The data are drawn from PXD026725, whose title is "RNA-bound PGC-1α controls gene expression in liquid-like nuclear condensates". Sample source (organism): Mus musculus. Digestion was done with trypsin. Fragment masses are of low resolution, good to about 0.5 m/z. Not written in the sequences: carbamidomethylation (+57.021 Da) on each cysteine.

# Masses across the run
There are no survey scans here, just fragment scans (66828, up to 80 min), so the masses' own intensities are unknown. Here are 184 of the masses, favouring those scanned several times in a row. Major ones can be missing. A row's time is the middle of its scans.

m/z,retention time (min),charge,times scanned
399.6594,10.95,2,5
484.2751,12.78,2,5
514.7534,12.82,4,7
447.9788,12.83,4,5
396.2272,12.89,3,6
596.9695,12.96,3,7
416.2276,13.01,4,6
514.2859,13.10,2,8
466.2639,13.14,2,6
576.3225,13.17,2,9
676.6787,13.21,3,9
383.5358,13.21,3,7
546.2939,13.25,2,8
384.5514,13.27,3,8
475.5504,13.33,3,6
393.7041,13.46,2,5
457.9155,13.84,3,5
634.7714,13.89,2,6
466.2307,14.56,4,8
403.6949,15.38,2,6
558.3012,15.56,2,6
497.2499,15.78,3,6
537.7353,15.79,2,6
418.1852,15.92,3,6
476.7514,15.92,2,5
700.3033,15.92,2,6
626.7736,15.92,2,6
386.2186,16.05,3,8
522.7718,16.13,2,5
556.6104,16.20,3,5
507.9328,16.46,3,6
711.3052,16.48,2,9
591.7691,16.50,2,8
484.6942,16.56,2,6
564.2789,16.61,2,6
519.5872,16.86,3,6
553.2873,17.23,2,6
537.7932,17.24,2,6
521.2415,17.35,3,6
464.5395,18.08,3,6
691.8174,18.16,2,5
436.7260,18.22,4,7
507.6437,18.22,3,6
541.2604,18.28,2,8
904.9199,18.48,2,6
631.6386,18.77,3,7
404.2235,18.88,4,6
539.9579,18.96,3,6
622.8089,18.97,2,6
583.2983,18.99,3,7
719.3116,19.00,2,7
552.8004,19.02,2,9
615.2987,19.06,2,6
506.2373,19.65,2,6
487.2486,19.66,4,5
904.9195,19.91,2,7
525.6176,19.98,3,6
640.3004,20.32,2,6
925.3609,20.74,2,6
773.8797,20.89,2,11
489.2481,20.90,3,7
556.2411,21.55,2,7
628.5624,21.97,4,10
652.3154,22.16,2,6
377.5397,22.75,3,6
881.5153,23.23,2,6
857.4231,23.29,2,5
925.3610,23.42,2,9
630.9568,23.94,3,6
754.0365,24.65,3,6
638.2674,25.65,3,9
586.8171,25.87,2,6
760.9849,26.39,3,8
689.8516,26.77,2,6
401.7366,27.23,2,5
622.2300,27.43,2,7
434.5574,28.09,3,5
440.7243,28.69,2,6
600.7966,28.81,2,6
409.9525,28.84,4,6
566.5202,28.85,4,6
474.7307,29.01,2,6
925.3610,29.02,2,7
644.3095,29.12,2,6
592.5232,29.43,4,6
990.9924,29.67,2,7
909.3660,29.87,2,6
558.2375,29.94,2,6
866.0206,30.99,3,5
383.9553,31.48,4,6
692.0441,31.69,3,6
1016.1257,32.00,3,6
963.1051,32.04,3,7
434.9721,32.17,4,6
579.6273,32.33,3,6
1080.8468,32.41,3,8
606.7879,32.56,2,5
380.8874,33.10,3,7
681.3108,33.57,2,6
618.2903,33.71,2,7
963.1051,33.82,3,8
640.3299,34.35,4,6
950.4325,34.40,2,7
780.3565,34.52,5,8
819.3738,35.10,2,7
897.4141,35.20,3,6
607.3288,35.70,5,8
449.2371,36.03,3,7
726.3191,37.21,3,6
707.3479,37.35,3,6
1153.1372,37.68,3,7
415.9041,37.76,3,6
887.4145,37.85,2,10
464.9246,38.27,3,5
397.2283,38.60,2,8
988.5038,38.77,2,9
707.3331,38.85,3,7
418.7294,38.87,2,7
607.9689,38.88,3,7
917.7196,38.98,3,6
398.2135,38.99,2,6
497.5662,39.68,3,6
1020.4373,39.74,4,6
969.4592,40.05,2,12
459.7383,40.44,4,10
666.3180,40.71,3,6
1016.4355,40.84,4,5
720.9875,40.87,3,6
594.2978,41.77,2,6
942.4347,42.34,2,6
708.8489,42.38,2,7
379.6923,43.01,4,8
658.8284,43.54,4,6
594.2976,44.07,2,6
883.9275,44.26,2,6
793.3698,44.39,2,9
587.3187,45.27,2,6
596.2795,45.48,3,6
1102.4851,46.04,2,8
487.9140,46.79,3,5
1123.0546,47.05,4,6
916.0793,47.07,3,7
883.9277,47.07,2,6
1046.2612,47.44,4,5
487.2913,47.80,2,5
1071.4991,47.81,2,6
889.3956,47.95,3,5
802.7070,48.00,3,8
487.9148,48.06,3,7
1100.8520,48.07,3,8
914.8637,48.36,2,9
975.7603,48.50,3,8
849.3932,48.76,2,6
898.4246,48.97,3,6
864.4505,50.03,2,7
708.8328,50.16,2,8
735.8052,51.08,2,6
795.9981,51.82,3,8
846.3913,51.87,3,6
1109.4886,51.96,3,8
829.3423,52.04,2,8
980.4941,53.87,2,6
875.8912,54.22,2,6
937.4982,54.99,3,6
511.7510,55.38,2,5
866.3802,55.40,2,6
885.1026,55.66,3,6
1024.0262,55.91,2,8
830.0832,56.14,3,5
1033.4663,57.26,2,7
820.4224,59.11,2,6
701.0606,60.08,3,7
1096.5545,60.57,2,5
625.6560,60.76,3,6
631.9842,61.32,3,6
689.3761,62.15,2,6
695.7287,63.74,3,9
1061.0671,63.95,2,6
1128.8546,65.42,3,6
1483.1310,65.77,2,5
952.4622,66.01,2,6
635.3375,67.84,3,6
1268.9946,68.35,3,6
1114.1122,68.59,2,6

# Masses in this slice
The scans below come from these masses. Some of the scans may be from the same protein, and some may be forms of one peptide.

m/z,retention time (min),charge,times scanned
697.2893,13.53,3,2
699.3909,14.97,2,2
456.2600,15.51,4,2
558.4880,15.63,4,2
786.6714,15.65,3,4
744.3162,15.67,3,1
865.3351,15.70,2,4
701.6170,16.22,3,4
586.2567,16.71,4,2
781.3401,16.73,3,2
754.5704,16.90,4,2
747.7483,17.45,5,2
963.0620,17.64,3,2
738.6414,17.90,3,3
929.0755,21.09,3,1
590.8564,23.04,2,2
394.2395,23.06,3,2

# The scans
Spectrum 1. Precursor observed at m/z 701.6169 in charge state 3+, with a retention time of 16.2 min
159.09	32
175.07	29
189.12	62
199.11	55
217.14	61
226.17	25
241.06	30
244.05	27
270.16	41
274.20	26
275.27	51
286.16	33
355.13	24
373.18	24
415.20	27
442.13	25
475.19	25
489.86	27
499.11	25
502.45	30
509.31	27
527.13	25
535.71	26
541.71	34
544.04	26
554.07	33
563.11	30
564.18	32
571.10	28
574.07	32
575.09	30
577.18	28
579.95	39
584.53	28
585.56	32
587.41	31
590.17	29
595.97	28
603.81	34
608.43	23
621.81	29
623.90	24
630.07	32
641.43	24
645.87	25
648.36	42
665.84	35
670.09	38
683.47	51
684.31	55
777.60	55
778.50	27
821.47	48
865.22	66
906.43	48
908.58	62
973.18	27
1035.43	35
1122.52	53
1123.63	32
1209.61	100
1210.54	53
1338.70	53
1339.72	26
What each peak is: 159.09 (b2), 270.16 (b3-H2O), 275.27 (y2), 373.18 (y3-NH3), 577.18 (y15³⁺), 590.17 (b12-H2O²⁺), 648.36 (y5), 670.09 (y11²⁺), 777.60 (y6 or y13²⁺), 821.47 (y14²⁺), 865.22 (y15²⁺), 906.43 (y7), 908.58 (y16²⁺), 973.18 (y17²⁺), 1035.43 (y8), 1122.52 (y9), 1123.63 (y9+i), 1209.61 (y10), 1210.54 (y10+i), 1338.70 (y11), 1339.72 (y11+i)
Match: ASESSSSEESSEEEEEDKK - very high, 99%

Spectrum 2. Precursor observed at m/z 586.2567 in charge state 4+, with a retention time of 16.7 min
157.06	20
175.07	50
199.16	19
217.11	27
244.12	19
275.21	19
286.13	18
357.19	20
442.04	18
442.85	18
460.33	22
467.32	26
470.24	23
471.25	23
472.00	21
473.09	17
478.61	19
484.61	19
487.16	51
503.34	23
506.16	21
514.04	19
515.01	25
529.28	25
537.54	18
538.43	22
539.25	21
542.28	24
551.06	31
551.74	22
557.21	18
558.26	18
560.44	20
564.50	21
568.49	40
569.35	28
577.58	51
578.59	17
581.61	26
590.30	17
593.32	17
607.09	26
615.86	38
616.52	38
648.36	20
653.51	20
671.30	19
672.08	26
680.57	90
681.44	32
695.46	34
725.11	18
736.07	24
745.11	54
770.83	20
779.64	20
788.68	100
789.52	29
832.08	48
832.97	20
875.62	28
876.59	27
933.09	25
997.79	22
What each peak is: 157.06 (b2-H2O), 175.07 (b2), 244.12 (b3-H2O), 275.21 (y2), 503.34 (y4), 593.32 (b6), 615.86 (y10²⁺), 680.57 (y11²⁺), 745.11 (y12²⁺), 788.68 (y13²⁺), 832.08 (y14²⁺), 875.62 (y15²⁺), 933.09 (y16²⁺), 997.79 (y17²⁺)
Match: SSSSEDSSSEEEEGQRQPMKK - very high, 99%

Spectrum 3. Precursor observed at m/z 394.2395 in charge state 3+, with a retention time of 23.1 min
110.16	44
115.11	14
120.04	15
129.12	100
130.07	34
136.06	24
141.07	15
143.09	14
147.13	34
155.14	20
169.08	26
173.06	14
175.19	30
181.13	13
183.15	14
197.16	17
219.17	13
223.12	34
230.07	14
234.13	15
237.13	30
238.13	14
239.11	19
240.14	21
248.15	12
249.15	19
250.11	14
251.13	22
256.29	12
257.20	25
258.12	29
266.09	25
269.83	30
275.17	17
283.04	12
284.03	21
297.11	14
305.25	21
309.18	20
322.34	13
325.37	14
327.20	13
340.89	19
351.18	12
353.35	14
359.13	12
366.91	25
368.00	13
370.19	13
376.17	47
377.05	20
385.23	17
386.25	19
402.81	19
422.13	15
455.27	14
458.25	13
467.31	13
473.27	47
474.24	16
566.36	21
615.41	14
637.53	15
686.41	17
What each peak is: 129.12 (y1-H2O), 141.07 (a2), 147.13 (y1), 169.08 (b2), 240.14 (a3), 248.15 (b5²⁺), 258.12 (y2-NH3), 275.17 (y2), 376.17 (y3), 455.27 (y4-H2O), 473.27 (y4), 474.24 (y4+i), 566.36 (b6), 615.41 (y6), 686.41 (y7)
Match: APVKVAAAPTQK - very high, 99%

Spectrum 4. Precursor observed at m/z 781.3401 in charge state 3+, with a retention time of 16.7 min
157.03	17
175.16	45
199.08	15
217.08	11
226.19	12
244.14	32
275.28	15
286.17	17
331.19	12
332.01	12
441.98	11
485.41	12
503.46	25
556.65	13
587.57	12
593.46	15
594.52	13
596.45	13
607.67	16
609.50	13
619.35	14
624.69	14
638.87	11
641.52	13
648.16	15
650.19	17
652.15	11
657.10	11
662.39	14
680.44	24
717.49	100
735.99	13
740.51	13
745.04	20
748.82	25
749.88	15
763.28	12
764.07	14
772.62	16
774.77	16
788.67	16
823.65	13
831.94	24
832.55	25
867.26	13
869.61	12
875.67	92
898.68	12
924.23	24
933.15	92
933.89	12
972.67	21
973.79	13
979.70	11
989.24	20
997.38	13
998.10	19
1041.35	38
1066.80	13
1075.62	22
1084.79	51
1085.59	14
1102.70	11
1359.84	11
The same neutral mass as scan 2, at another charge and at about the same time. The peaks in common include scan 2's b6, y2, y4, y12²⁺, y13²⁺, y14²⁺, y15²⁺ and y16²⁺.
What each peak is: 175.16 (b2), 244.14 (b3-H2O), 275.28 (y2), 331.19 (b4-H2O), 485.41 (y4-H2O), 503.46 (y4), 593.46 (b6), 662.39 (b7-H2O), 680.44 (b7 or y11²⁺), 745.04 (y12²⁺), 788.67 (y13²⁺), 831.94 (y14²⁺), 875.67 (y15²⁺), 898.68 (y7-NH3), 933.15 (y16²⁺), 972.67 (y8), 973.79 (y8+i), 1041.35 (y18²⁺), 1084.79 (y19²⁺), 1359.84 (y11)
Match: SSSSEDSSSEEEEGQRQPMKK - very high, 99%

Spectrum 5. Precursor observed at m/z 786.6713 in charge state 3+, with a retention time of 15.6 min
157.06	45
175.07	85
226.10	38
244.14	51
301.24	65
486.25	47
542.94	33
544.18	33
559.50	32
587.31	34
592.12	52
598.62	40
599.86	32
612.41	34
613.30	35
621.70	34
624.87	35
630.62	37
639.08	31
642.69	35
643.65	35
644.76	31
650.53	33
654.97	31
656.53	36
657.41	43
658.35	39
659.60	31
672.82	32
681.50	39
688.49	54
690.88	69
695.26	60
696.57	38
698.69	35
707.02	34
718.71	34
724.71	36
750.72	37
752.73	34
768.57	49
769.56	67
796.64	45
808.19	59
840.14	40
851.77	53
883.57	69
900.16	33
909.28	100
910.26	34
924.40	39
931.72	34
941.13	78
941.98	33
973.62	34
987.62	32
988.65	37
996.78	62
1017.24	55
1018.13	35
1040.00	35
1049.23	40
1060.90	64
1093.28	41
Compared with scan 4, the neutral mass is about 15.99 Da heavier. Shared peaks include scan 4's b2. Moved by the same mass, divided by the ion's charge: that scan's y8 to 988.65, y12²⁺ to 752.73, y13²⁺ to 796.64, y14²⁺ to 840.14, y15²⁺ to 883.57.
What each peak is: 175.07 (b2), 688.49 (y11²⁺), 752.73 (y12²⁺), 796.64 (y13²⁺), 840.14 (y14²⁺), 883.57 (y15²⁺), 941.13 (y16²⁺), 988.65 (y8), 1049.23 (y18²⁺)
Match: SSSSEDSSSEEEEGQRQPM[Oxidation]KK - very high, 99%

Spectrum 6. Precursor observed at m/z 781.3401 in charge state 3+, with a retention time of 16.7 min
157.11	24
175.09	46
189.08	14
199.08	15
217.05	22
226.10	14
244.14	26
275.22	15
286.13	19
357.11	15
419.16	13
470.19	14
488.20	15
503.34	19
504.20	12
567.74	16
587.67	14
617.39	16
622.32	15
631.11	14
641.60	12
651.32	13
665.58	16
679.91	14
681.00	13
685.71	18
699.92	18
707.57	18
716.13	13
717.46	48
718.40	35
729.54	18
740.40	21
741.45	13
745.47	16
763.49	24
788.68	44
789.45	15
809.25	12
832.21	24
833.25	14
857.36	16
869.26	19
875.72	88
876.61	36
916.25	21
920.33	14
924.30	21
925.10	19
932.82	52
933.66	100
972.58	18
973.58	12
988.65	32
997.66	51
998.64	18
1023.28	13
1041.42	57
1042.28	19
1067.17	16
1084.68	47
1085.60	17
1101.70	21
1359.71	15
Same precursor as scan 4 and at about the same time. The peaks in common include that scan's y8, y11, y13²⁺, y14²⁺, y15²⁺, y16²⁺, y18²⁺ and y19²⁺.
What each peak is: 157.11 (b2-H2O), 175.09 (b2), 244.14 (b3-H2O), 275.22 (y2), 503.34 (y4), 631.11 (y5), 665.58 (y17³⁺), 685.71 (b13²⁺), 788.68 (y13²⁺), 832.21 (y14²⁺), 875.72 (y15²⁺), 920.33 (b17²⁺), 932.82 (y16²⁺), 972.58 (y8), 973.58 (y8+i), 988.65 (y17-H2O²⁺), 997.66 (y17²⁺), 1041.42 (y18²⁺), 1084.68 (y19²⁺), 1101.70 (y9), 1359.71 (y11)
Match: SSSSEDSSSEEEEGQRQPMKK - very high, 99%

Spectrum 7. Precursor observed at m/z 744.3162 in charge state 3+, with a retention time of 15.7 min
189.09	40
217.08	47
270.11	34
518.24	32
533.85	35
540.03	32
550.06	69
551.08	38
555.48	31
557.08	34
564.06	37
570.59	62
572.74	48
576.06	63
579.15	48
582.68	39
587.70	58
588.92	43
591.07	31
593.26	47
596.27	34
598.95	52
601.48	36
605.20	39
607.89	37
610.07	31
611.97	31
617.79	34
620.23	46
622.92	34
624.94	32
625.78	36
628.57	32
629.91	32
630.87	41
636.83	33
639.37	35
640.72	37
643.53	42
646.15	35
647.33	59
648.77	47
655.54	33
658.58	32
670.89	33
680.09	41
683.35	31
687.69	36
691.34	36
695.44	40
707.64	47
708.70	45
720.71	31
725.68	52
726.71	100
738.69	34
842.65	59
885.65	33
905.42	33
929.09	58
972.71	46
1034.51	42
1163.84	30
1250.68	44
Against scan 1, this peptide measures about 128.10 Da heavier. Shifted by that mass, divided by the ion's charge: that scan's y7 to 1034.51 (y8 here), y9 to 1250.68 (y10 here), y14²⁺ to 885.65 (y15²⁺ here), y15²⁺ to 929.09 (y16²⁺ here), y16²⁺ to 972.71 (y17²⁺ here).
What each peak is: 518.24 (y4), 625.78 (y10²⁺), 647.33 (y5), 738.69 (parent-H2O³⁺), 885.65 (y15²⁺), 905.42 (y7), 929.09 (y16²⁺), 972.71 (y17²⁺), 1034.51 (y8), 1250.68 (y10)
Match: ASESSSSEESSEEEEEDKKK - high, 90%

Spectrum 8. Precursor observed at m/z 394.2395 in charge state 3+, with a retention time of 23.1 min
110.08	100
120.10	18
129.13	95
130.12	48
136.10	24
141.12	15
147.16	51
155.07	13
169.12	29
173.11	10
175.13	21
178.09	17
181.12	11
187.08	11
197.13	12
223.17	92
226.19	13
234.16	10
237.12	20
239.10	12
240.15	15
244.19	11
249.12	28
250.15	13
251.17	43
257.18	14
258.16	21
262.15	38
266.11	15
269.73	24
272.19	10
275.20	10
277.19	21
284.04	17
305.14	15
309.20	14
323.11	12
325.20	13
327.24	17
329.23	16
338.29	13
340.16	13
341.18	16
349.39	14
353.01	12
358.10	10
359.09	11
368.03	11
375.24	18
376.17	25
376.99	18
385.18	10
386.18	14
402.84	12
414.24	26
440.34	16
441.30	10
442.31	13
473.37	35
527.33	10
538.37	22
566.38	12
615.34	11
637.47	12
The same precursor as scan 3 and at about the same time. The peaks in common include scan 3's b2, b6, y1, y2, y3, y4 and y6.
What each peak is: 129.13 (y1-H2O), 141.12 (a2), 147.16 (y1), 169.12 (b2), 275.20 (y2), 376.17 (y3), 473.37 (y4), 566.38 (b6), 615.34 (y6), 637.47 (b7)
Match: APVKVAAAPTQK - very high, 99%

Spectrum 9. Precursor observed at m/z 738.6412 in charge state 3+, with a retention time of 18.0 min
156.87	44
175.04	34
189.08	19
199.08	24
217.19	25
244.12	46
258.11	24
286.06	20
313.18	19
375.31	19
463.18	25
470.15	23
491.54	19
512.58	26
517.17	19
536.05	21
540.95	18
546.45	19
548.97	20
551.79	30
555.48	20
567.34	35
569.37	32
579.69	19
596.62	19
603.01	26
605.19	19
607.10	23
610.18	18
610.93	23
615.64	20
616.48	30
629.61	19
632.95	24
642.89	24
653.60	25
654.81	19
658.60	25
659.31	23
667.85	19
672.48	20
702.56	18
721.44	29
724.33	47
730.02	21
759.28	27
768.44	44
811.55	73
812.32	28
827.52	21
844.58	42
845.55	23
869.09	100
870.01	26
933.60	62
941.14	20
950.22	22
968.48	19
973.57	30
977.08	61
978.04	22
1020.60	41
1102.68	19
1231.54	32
Compared with scan 2, the neutral mass is about 128.10 Da lighter. Recurring here: that scan's b2. Moved by the same mass, divided by the ion's charge: that scan's y4 to 375.31 (y3 here), y10²⁺ to 551.79 (y9²⁺ here), y11²⁺ to 616.48 (y10²⁺ here), y13²⁺ to 724.33 (y12²⁺ here), y15²⁺ to 811.55 (y14²⁺ here).
What each peak is: 175.04 (b2), 244.12 (b3-H2O), 375.31 (y3), 512.58 (y13³⁺), 551.79 (y9²⁺), 616.48 (y10²⁺), 659.31 (y5), 724.33 (y12²⁺), 811.55 (y14²⁺), 827.52 (y7-NH3), 844.58 (y7), 845.55 (y7+i), 869.09 (y15²⁺), 933.60 (y16²⁺), 973.57 (y8), 977.08 (y17²⁺), 1020.60 (y18²⁺), 1102.68 (y9), 1231.54 (y10)
Match: SSSSEDSSSEEEEGQRQPMK - very high, 99%

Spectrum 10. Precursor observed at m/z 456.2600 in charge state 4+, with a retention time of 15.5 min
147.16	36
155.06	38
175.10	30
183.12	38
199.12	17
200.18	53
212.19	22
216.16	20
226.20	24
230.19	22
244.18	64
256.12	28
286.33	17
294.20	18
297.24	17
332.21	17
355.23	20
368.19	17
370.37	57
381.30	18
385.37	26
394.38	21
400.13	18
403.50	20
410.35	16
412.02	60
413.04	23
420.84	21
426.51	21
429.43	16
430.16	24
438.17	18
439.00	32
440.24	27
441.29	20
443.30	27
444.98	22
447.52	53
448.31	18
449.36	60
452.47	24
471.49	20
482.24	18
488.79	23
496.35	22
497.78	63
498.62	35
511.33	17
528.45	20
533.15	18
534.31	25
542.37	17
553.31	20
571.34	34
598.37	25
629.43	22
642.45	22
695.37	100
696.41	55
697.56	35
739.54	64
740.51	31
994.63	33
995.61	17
What each peak is: 147.16 (y1), 183.12 (b2-NH3), 200.18 (b2), 226.20 (y2-H2O), 244.18 (y2), 286.33 (y5²⁺), 355.23 (y3-NH3), 370.37 (y7²⁺), 420.84 (y8²⁺), 429.43 (b4), 443.30 (y4), 449.36 (y9²⁺), 497.78 (y10²⁺), 542.37 (b11²⁺), 571.34 (y5), 629.43 (b6), 642.45 (y6), 739.54 (y7), 740.51 (y7+i), 994.63 (y10), 995.61 (y10+i)
Match: AQTKAEAKPGTPAKAQPK - very high, 99%

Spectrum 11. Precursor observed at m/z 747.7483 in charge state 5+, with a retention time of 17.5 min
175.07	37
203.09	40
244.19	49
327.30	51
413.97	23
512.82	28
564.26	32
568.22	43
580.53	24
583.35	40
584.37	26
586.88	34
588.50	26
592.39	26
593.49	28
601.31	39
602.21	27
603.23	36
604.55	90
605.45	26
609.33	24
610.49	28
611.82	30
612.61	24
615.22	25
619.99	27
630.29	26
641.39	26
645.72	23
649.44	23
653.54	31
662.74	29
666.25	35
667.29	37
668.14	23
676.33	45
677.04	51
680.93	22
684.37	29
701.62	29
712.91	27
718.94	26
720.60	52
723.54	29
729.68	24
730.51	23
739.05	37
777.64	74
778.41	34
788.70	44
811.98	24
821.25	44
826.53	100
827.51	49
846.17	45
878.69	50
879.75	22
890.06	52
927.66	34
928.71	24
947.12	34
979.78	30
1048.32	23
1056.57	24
What each peak is: 244.19 (y2), 327.30 (b3), 413.97 (y7²⁺), 592.39 (b6), 593.49 (y10²⁺), 601.31 (y5), 611.82 (b12²⁺), 615.22 (b18³⁺), 653.54 (b19³⁺), 701.62 (y12²⁺), 720.60 (b7), 729.68 (y6), 777.64 (b15²⁺), 821.25 (b16²⁺), 826.53 (y7), 827.51 (y7+i), 846.17 (y15²⁺), 878.69 (b17²⁺), 927.66 (y8), 928.71 (y8+i), 947.12 (y17²⁺), 979.78 (b19²⁺), 1048.32 (y19²⁺), 1056.57 (y9)
Match: AVRPPAKKAESSESDSDSDSDSSSEEETPQTQKPK - very high, 99%

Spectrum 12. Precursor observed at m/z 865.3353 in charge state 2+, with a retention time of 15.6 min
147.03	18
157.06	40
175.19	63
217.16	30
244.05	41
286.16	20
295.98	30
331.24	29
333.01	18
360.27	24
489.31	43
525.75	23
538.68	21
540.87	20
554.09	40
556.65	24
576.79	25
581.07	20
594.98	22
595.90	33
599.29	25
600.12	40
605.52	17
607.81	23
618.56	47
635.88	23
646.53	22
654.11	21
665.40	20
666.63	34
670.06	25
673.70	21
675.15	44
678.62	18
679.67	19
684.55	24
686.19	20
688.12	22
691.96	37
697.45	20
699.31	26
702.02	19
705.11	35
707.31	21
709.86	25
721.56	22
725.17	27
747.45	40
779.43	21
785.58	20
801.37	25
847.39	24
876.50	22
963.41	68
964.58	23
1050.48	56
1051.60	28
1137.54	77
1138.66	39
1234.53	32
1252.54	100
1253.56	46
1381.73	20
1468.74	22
Compared with scan 9, this peptide measures about 484.25 Da lighter. Moved by the same mass: scan 9's y5 to 175.19 (y1 here), y7 to 360.27 (y3 here), y8 to 489.31 (y4 here), y10 to 747.45 (y6 here).
What each peak is: 147.03 (a2), 157.06 (b2-H2O or y1-H2O), 175.19 (y1), 286.16 (y2-NH3), 331.24 (b4-H2O), 360.27 (y3), 489.31 (y4), 525.75 (y9²⁺), 747.45 (y6), 876.50 (y7), 963.41 (y8), 964.58 (y8+i), 1050.48 (y9), 1051.60 (y9+i), 1137.54 (y10), 1138.66 (y10+i), 1252.54 (y11), 1253.56 (y11+i), 1381.73 (y12), 1468.74 (y13)
Match: SSSSEDSSSEEEEGQR - very high, 99%

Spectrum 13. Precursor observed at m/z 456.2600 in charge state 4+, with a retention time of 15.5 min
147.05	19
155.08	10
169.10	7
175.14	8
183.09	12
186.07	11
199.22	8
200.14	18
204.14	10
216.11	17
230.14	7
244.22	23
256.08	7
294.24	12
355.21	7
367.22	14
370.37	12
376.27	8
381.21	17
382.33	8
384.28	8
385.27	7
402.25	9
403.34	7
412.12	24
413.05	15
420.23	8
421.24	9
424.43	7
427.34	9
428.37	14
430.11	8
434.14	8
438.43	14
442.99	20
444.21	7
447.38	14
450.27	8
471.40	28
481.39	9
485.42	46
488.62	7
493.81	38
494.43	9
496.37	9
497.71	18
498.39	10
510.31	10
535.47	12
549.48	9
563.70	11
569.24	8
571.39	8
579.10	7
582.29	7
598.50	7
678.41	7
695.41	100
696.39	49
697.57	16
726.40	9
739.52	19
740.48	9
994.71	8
Same precursor as scan 10 and at about the same time. Recurring here: that scan's b2, y1, y2, y5, y7, y7²⁺, y10 and y10²⁺.
What each peak is: 147.05 (y1), 183.09 (b2-NH3), 200.14 (b2), 244.22 (y2), 355.21 (y3-NH3), 370.37 (y7²⁺), 497.71 (y10²⁺), 571.39 (y5), 726.40 (b15²⁺), 739.52 (y7), 740.48 (y7+i), 994.71 (y10)
Match: AQTKAEAKPGTPAKAQPK - very high, 99%

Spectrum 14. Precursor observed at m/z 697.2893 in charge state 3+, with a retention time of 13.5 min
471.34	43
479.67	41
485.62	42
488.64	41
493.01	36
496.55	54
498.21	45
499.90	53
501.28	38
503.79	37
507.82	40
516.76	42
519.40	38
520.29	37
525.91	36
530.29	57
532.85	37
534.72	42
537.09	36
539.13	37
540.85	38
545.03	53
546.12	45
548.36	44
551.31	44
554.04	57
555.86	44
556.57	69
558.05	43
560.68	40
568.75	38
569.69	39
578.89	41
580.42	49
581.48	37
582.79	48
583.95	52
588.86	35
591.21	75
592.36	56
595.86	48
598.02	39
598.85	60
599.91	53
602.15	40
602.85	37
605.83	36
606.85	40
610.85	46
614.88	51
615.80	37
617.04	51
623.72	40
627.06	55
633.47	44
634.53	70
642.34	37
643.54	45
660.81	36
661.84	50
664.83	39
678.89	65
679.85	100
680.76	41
What each peak is: -
Match: KETSSSDSSEDSSEDEDKK - low, 60%

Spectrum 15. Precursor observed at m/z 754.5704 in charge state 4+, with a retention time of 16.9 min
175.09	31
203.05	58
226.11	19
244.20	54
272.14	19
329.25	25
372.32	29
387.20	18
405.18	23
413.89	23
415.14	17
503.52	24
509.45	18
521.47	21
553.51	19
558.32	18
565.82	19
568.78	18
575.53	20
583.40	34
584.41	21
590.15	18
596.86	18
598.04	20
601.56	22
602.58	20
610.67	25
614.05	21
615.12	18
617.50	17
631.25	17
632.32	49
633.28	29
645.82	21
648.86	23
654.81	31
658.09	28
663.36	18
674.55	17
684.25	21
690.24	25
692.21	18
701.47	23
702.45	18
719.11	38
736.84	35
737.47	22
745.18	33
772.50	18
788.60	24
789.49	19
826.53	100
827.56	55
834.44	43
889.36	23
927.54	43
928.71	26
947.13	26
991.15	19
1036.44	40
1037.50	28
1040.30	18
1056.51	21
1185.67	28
Compared with scan 11, this peptide measures about 719.45 Da lighter. Recurring here: that scan's y2, y7, y7²⁺, y8, y9 and y17²⁺.
What each peak is: 244.20 (y2), 329.25 (b3), 372.32 (y3), 413.89 (y7²⁺), 583.40 (y5-H2O), 632.32 (b6), 658.09 (y11²⁺), 663.36 (b13²⁺), 701.47 (y12²⁺ or b7-H2O), 745.18 (y13²⁺), 788.60 (y14²⁺), 826.53 (y7), 827.56 (y7+i), 834.44 (b8), 889.36 (y16²⁺), 927.54 (y8), 928.71 (y8+i), 947.13 (y17²⁺), 1036.44 (b10), 1037.50 (b10+i), 1056.51 (y9), 1185.67 (y10)
Match: KAESSESDSDSDSDSSSEEETPQTQKPK - very high, 99%

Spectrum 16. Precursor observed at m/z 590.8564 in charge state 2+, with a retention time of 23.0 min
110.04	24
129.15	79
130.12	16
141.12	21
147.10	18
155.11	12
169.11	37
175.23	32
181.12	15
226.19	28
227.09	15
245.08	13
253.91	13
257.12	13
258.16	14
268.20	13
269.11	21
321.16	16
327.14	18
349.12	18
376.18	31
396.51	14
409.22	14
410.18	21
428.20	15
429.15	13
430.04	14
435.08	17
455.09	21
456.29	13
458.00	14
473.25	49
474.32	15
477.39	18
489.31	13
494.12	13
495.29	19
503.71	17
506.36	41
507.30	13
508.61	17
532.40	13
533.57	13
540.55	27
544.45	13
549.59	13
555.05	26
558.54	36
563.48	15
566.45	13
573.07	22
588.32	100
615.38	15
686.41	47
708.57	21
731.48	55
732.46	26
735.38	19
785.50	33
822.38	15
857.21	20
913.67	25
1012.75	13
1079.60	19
Same neutral mass as scan 3, in a different charge state and at about the same time. The peaks in common include that scan's b2, b6, y1, y3, y4, y6 and y7.
What each peak is: 129.15 (y1-H2O), 141.12 (a2), 147.10 (y1), 169.11 (b2), 257.12 (y2-H2O), 258.16 (y2-NH3), 268.20 (b3), 376.18 (y3), 473.25 (y4), 474.32 (y4+i), 477.39 (b5-H2O), 495.29 (b5), 544.45 (y5), 566.45 (b6), 615.38 (y6), 686.41 (y7), 708.57 (b8), 785.50 (y8), 913.67 (y9), 1012.75 (y10)
Match: APVKVAAAPTQK - very high, 99%

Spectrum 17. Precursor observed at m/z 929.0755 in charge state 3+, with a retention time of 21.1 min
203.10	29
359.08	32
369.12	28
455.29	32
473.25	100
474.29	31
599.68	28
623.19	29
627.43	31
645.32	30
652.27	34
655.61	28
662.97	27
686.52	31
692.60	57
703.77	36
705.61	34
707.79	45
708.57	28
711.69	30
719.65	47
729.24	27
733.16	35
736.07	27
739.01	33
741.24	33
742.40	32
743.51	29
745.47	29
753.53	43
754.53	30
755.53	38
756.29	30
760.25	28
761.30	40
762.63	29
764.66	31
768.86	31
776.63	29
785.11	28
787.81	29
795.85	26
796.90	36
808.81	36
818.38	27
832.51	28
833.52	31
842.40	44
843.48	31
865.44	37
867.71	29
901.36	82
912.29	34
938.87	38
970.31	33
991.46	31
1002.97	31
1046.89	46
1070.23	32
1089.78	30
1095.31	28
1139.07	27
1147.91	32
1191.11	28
What each peak is: 203.10 (a2 or b4²⁺), 473.25 (y4), 474.29 (y4+i), 655.61 (b13-H2O²⁺), 729.24 (y13²⁺), 842.40 (y8), 938.87 (y17²⁺), 970.31 (y9), 1002.97 (y18²⁺), 1046.89 (y19²⁺), 1089.78 (y20²⁺), 1147.91 (y21²⁺ or b22-H2O²⁺), 1191.11 (y22²⁺)
Match: ETSSSDSSEDSSEDEDKKAQGLPTQK - high, 90%

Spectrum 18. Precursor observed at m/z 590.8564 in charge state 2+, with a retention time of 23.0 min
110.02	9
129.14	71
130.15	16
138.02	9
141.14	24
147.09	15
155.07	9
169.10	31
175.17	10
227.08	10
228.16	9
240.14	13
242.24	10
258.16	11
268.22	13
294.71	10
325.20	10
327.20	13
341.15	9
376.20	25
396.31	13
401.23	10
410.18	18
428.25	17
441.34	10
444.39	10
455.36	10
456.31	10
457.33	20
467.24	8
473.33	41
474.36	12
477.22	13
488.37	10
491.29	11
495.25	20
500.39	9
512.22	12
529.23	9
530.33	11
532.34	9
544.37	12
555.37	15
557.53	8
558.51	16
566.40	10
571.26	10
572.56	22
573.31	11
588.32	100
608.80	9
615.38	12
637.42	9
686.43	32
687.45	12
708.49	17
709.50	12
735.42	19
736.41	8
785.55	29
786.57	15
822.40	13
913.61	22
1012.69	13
Same precursor as scan 16 and at about the same time. The peaks in common include that scan's y3, y4, y5, y6, y7, y8, y9 and y10.
What each peak is: 129.14 (y1-H2O), 141.14 (a2), 147.09 (y1), 169.10 (b2), 240.14 (a3), 258.16 (y2-NH3), 268.22 (b3), 376.20 (y3), 396.31 (b4), 456.31 (y4-NH3), 457.33 (y9²⁺), 473.33 (y4), 474.36 (y4+i), 495.25 (b5), 544.37 (y5), 555.37 (y11²⁺), 566.40 (b6), 615.38 (y6), 637.42 (b7), 686.43 (y7), 687.45 (y7+i), 708.49 (b8), 785.55 (y8), 786.57 (y8+i), 913.61 (y9), 1012.69 (y10)
Match: APVKVAAAPTQK - very high, 99%

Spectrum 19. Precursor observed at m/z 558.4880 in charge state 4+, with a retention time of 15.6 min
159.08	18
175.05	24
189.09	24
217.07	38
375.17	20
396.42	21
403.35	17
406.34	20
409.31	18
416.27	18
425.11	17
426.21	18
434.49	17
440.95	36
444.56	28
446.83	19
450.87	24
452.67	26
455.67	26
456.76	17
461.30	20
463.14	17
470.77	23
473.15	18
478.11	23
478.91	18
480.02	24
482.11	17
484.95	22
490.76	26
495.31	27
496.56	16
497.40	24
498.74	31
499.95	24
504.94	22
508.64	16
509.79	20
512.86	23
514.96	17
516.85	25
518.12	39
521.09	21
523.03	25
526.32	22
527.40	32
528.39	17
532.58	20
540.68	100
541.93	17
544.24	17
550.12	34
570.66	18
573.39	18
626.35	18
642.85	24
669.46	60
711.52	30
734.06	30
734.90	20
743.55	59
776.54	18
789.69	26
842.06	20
Against scan 1, this peptide measures about 128.09 Da heavier. The peaks in common include that scan's b2. Moved by the same mass, divided by the ion's charge: scan 1's y2 to 403.35 (y3 here), y5 to 776.54 (y6 here), y11²⁺ to 734.06 (y12²⁺ here).
What each peak is: 159.08 (b2), 375.17 (b4), 403.35 (y3), 518.12 (y4 or y8²⁺), 669.46 (y11²⁺), 734.06 (y12²⁺), 776.54 (y6), 842.06 (y14²⁺)
Match: ASESSSSEESSEEEEEDKKK - high, 90%

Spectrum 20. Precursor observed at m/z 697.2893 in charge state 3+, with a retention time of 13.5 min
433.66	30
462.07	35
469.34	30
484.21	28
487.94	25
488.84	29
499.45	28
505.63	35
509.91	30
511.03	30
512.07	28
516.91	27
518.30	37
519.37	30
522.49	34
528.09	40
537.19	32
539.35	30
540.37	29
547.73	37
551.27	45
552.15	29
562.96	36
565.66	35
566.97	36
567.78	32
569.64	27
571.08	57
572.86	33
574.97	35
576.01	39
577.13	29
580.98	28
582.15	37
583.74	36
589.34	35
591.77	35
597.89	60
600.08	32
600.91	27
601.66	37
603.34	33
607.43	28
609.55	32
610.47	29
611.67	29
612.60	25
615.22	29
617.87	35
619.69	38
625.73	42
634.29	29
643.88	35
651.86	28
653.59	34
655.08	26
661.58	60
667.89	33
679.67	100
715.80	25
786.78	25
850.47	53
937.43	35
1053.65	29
What each peak is: 469.34 (y8²⁺), 611.67 (y17³⁺ or b12-H2O²⁺), 634.29 (y5), 786.78 (b15²⁺), 850.47 (y7), 937.43 (y8)
Match: KETSSSDSSEDSSEDEDKK - low, 60%

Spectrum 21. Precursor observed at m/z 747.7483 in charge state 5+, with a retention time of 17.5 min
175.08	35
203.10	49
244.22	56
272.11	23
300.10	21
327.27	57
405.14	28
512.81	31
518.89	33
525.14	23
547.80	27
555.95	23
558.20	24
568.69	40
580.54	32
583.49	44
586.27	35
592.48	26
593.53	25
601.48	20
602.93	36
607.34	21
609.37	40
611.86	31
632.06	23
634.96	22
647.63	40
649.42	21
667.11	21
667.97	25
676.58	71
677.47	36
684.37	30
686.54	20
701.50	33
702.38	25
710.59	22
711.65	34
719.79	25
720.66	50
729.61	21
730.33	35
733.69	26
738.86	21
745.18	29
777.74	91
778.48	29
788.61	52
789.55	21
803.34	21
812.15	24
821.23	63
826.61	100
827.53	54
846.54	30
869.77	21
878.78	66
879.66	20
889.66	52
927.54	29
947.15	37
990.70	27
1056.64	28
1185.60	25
The same precursor as scan 11 and at about the same time. Shared peaks include scan 11's y2, y5, y6, y7, y8, y9, y12²⁺ and y17²⁺.
What each peak is: 244.22 (y2), 327.27 (b3), 525.14 (b10²⁺), 568.69 (b11²⁺), 586.27 (b17³⁺), 592.48 (b6), 601.48 (y5), 611.86 (b12²⁺), 632.06 (y17³⁺), 676.58 (b13²⁺), 701.50 (y12²⁺), 720.66 (b7), 729.61 (y6), 745.18 (y13²⁺), 777.74 (b15²⁺), 788.61 (y14²⁺), 821.23 (b16²⁺), 826.61 (y7), 827.53 (y7+i), 869.77 (b17-H2O²⁺), 878.78 (b17²⁺), 889.66 (y16²⁺), 927.54 (y8), 947.15 (y17²⁺), 990.70 (y18²⁺), 1056.64 (y9), 1185.60 (y10)
Match: AVRPPAKKAESSESDSDSDSDSSSEEETPQTQKPK - very high, 99%

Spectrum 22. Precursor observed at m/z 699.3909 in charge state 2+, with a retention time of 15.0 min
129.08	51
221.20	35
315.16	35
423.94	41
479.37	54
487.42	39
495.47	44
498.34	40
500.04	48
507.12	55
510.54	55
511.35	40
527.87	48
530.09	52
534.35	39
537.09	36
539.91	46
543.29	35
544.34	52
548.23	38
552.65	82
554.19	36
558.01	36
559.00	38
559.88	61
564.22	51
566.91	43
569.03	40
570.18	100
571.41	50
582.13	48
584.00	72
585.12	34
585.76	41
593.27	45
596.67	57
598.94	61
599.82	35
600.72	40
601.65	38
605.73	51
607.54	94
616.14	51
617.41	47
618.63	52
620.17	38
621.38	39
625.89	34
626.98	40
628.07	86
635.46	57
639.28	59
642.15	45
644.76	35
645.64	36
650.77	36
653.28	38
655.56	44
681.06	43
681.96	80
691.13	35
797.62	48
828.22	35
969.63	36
What each peak is: 315.16 (y3), 570.18 (y6), 969.63 (y10)
Match: AQTKAEAKPGTPAK - high, 90%

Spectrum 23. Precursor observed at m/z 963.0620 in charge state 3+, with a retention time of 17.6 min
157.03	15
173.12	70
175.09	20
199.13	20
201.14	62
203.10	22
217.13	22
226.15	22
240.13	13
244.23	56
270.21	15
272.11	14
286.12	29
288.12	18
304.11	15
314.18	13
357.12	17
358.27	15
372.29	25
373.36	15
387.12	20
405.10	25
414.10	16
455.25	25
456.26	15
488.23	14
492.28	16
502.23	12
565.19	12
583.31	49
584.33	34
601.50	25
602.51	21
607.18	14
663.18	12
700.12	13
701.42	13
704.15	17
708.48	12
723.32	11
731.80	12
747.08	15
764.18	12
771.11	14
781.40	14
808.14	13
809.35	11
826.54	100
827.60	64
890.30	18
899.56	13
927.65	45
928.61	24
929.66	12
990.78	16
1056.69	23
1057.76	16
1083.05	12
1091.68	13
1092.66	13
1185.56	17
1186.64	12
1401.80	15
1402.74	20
Compared with scan 15, this peptide measures about 128.09 Da lighter. Recurring here: that scan's y2, y3, y7, y8 and y9. Moved by the same mass: scan 15's b3 to 201.14 (b2 here).
What each peak is: 173.12 (a2), 201.14 (b2), 244.23 (y2), 270.21 (b3-H2O), 288.12 (b3), 357.12 (b4-H2O), 372.29 (y3), 601.50 (y5), 701.42 (y12²⁺), 826.54 (y7), 827.60 (y7+i), 927.65 (y8), 928.61 (y8+i), 990.78 (y18²⁺), 1056.69 (y9), 1057.76 (y9+i), 1091.68 (y20²⁺), 1185.56 (y10 or b23-H2O²⁺), 1401.80 (y12)
Match: AESSESDSDSDSDSSSEEETPQTQKPK - high, 90%

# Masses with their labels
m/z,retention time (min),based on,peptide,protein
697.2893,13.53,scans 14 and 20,KETSSSDSSEDSSEDEDKK (uncertain),"Nolc1, if the peptide is right"
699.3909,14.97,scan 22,AQTKAEAKPGTPAK,Nolc1
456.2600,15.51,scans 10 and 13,AQTKAEAKPGTPAKAQPK,Nolc1
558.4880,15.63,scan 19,ASESSSSEESSEEEEEDKKK,Nolc1
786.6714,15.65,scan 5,SSSSEDSSSEEEEGQRQPM[Oxidation]KK,Nolc1
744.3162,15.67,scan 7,ASESSSSEESSEEEEEDKKK,Nolc1
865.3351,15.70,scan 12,SSSSEDSSSEEEEGQR,Nolc1
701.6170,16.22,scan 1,ASESSSSEESSEEEEEDKK,Nolc1
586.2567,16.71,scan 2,SSSSEDSSSEEEEGQRQPMKK,Nolc1
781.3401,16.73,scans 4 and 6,SSSSEDSSSEEEEGQRQPMKK,Nolc1
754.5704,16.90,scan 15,KAESSESDSDSDSDSSSEEETPQTQKPK,Nolc1
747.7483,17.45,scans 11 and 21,AVRPPAKKAESSESDSDSDSDSSSEEETPQTQKPK,Nolc1
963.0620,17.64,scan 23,AESSESDSDSDSDSSSEEETPQTQKPK,Nolc1
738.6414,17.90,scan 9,SSSSEDSSSEEEEGQRQPMK,Nolc1
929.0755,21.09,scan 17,ETSSSDSSEDSSEDEDKKAQGLPTQK,Nolc1
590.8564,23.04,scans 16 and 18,APVKVAAAPTQK,Nolc1
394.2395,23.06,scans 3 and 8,APVKVAAAPTQK,Nolc1

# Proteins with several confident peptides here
- Scans 1, 2, 3, 4, 5, 6, 7, 8, 9, 10, 11, 12, 13, 15, 16, 17, 18, 19, 21, 22 and 23: 12 peptides of Nucleolar and coiled-body phosphoprotein 1 (Nolc1, E9Q5C9). These scans cover residues 82-107, 128-147, 161-195, 202-219 and 261-293 of its 702 residues. Scans 14 and 20 may belong here too.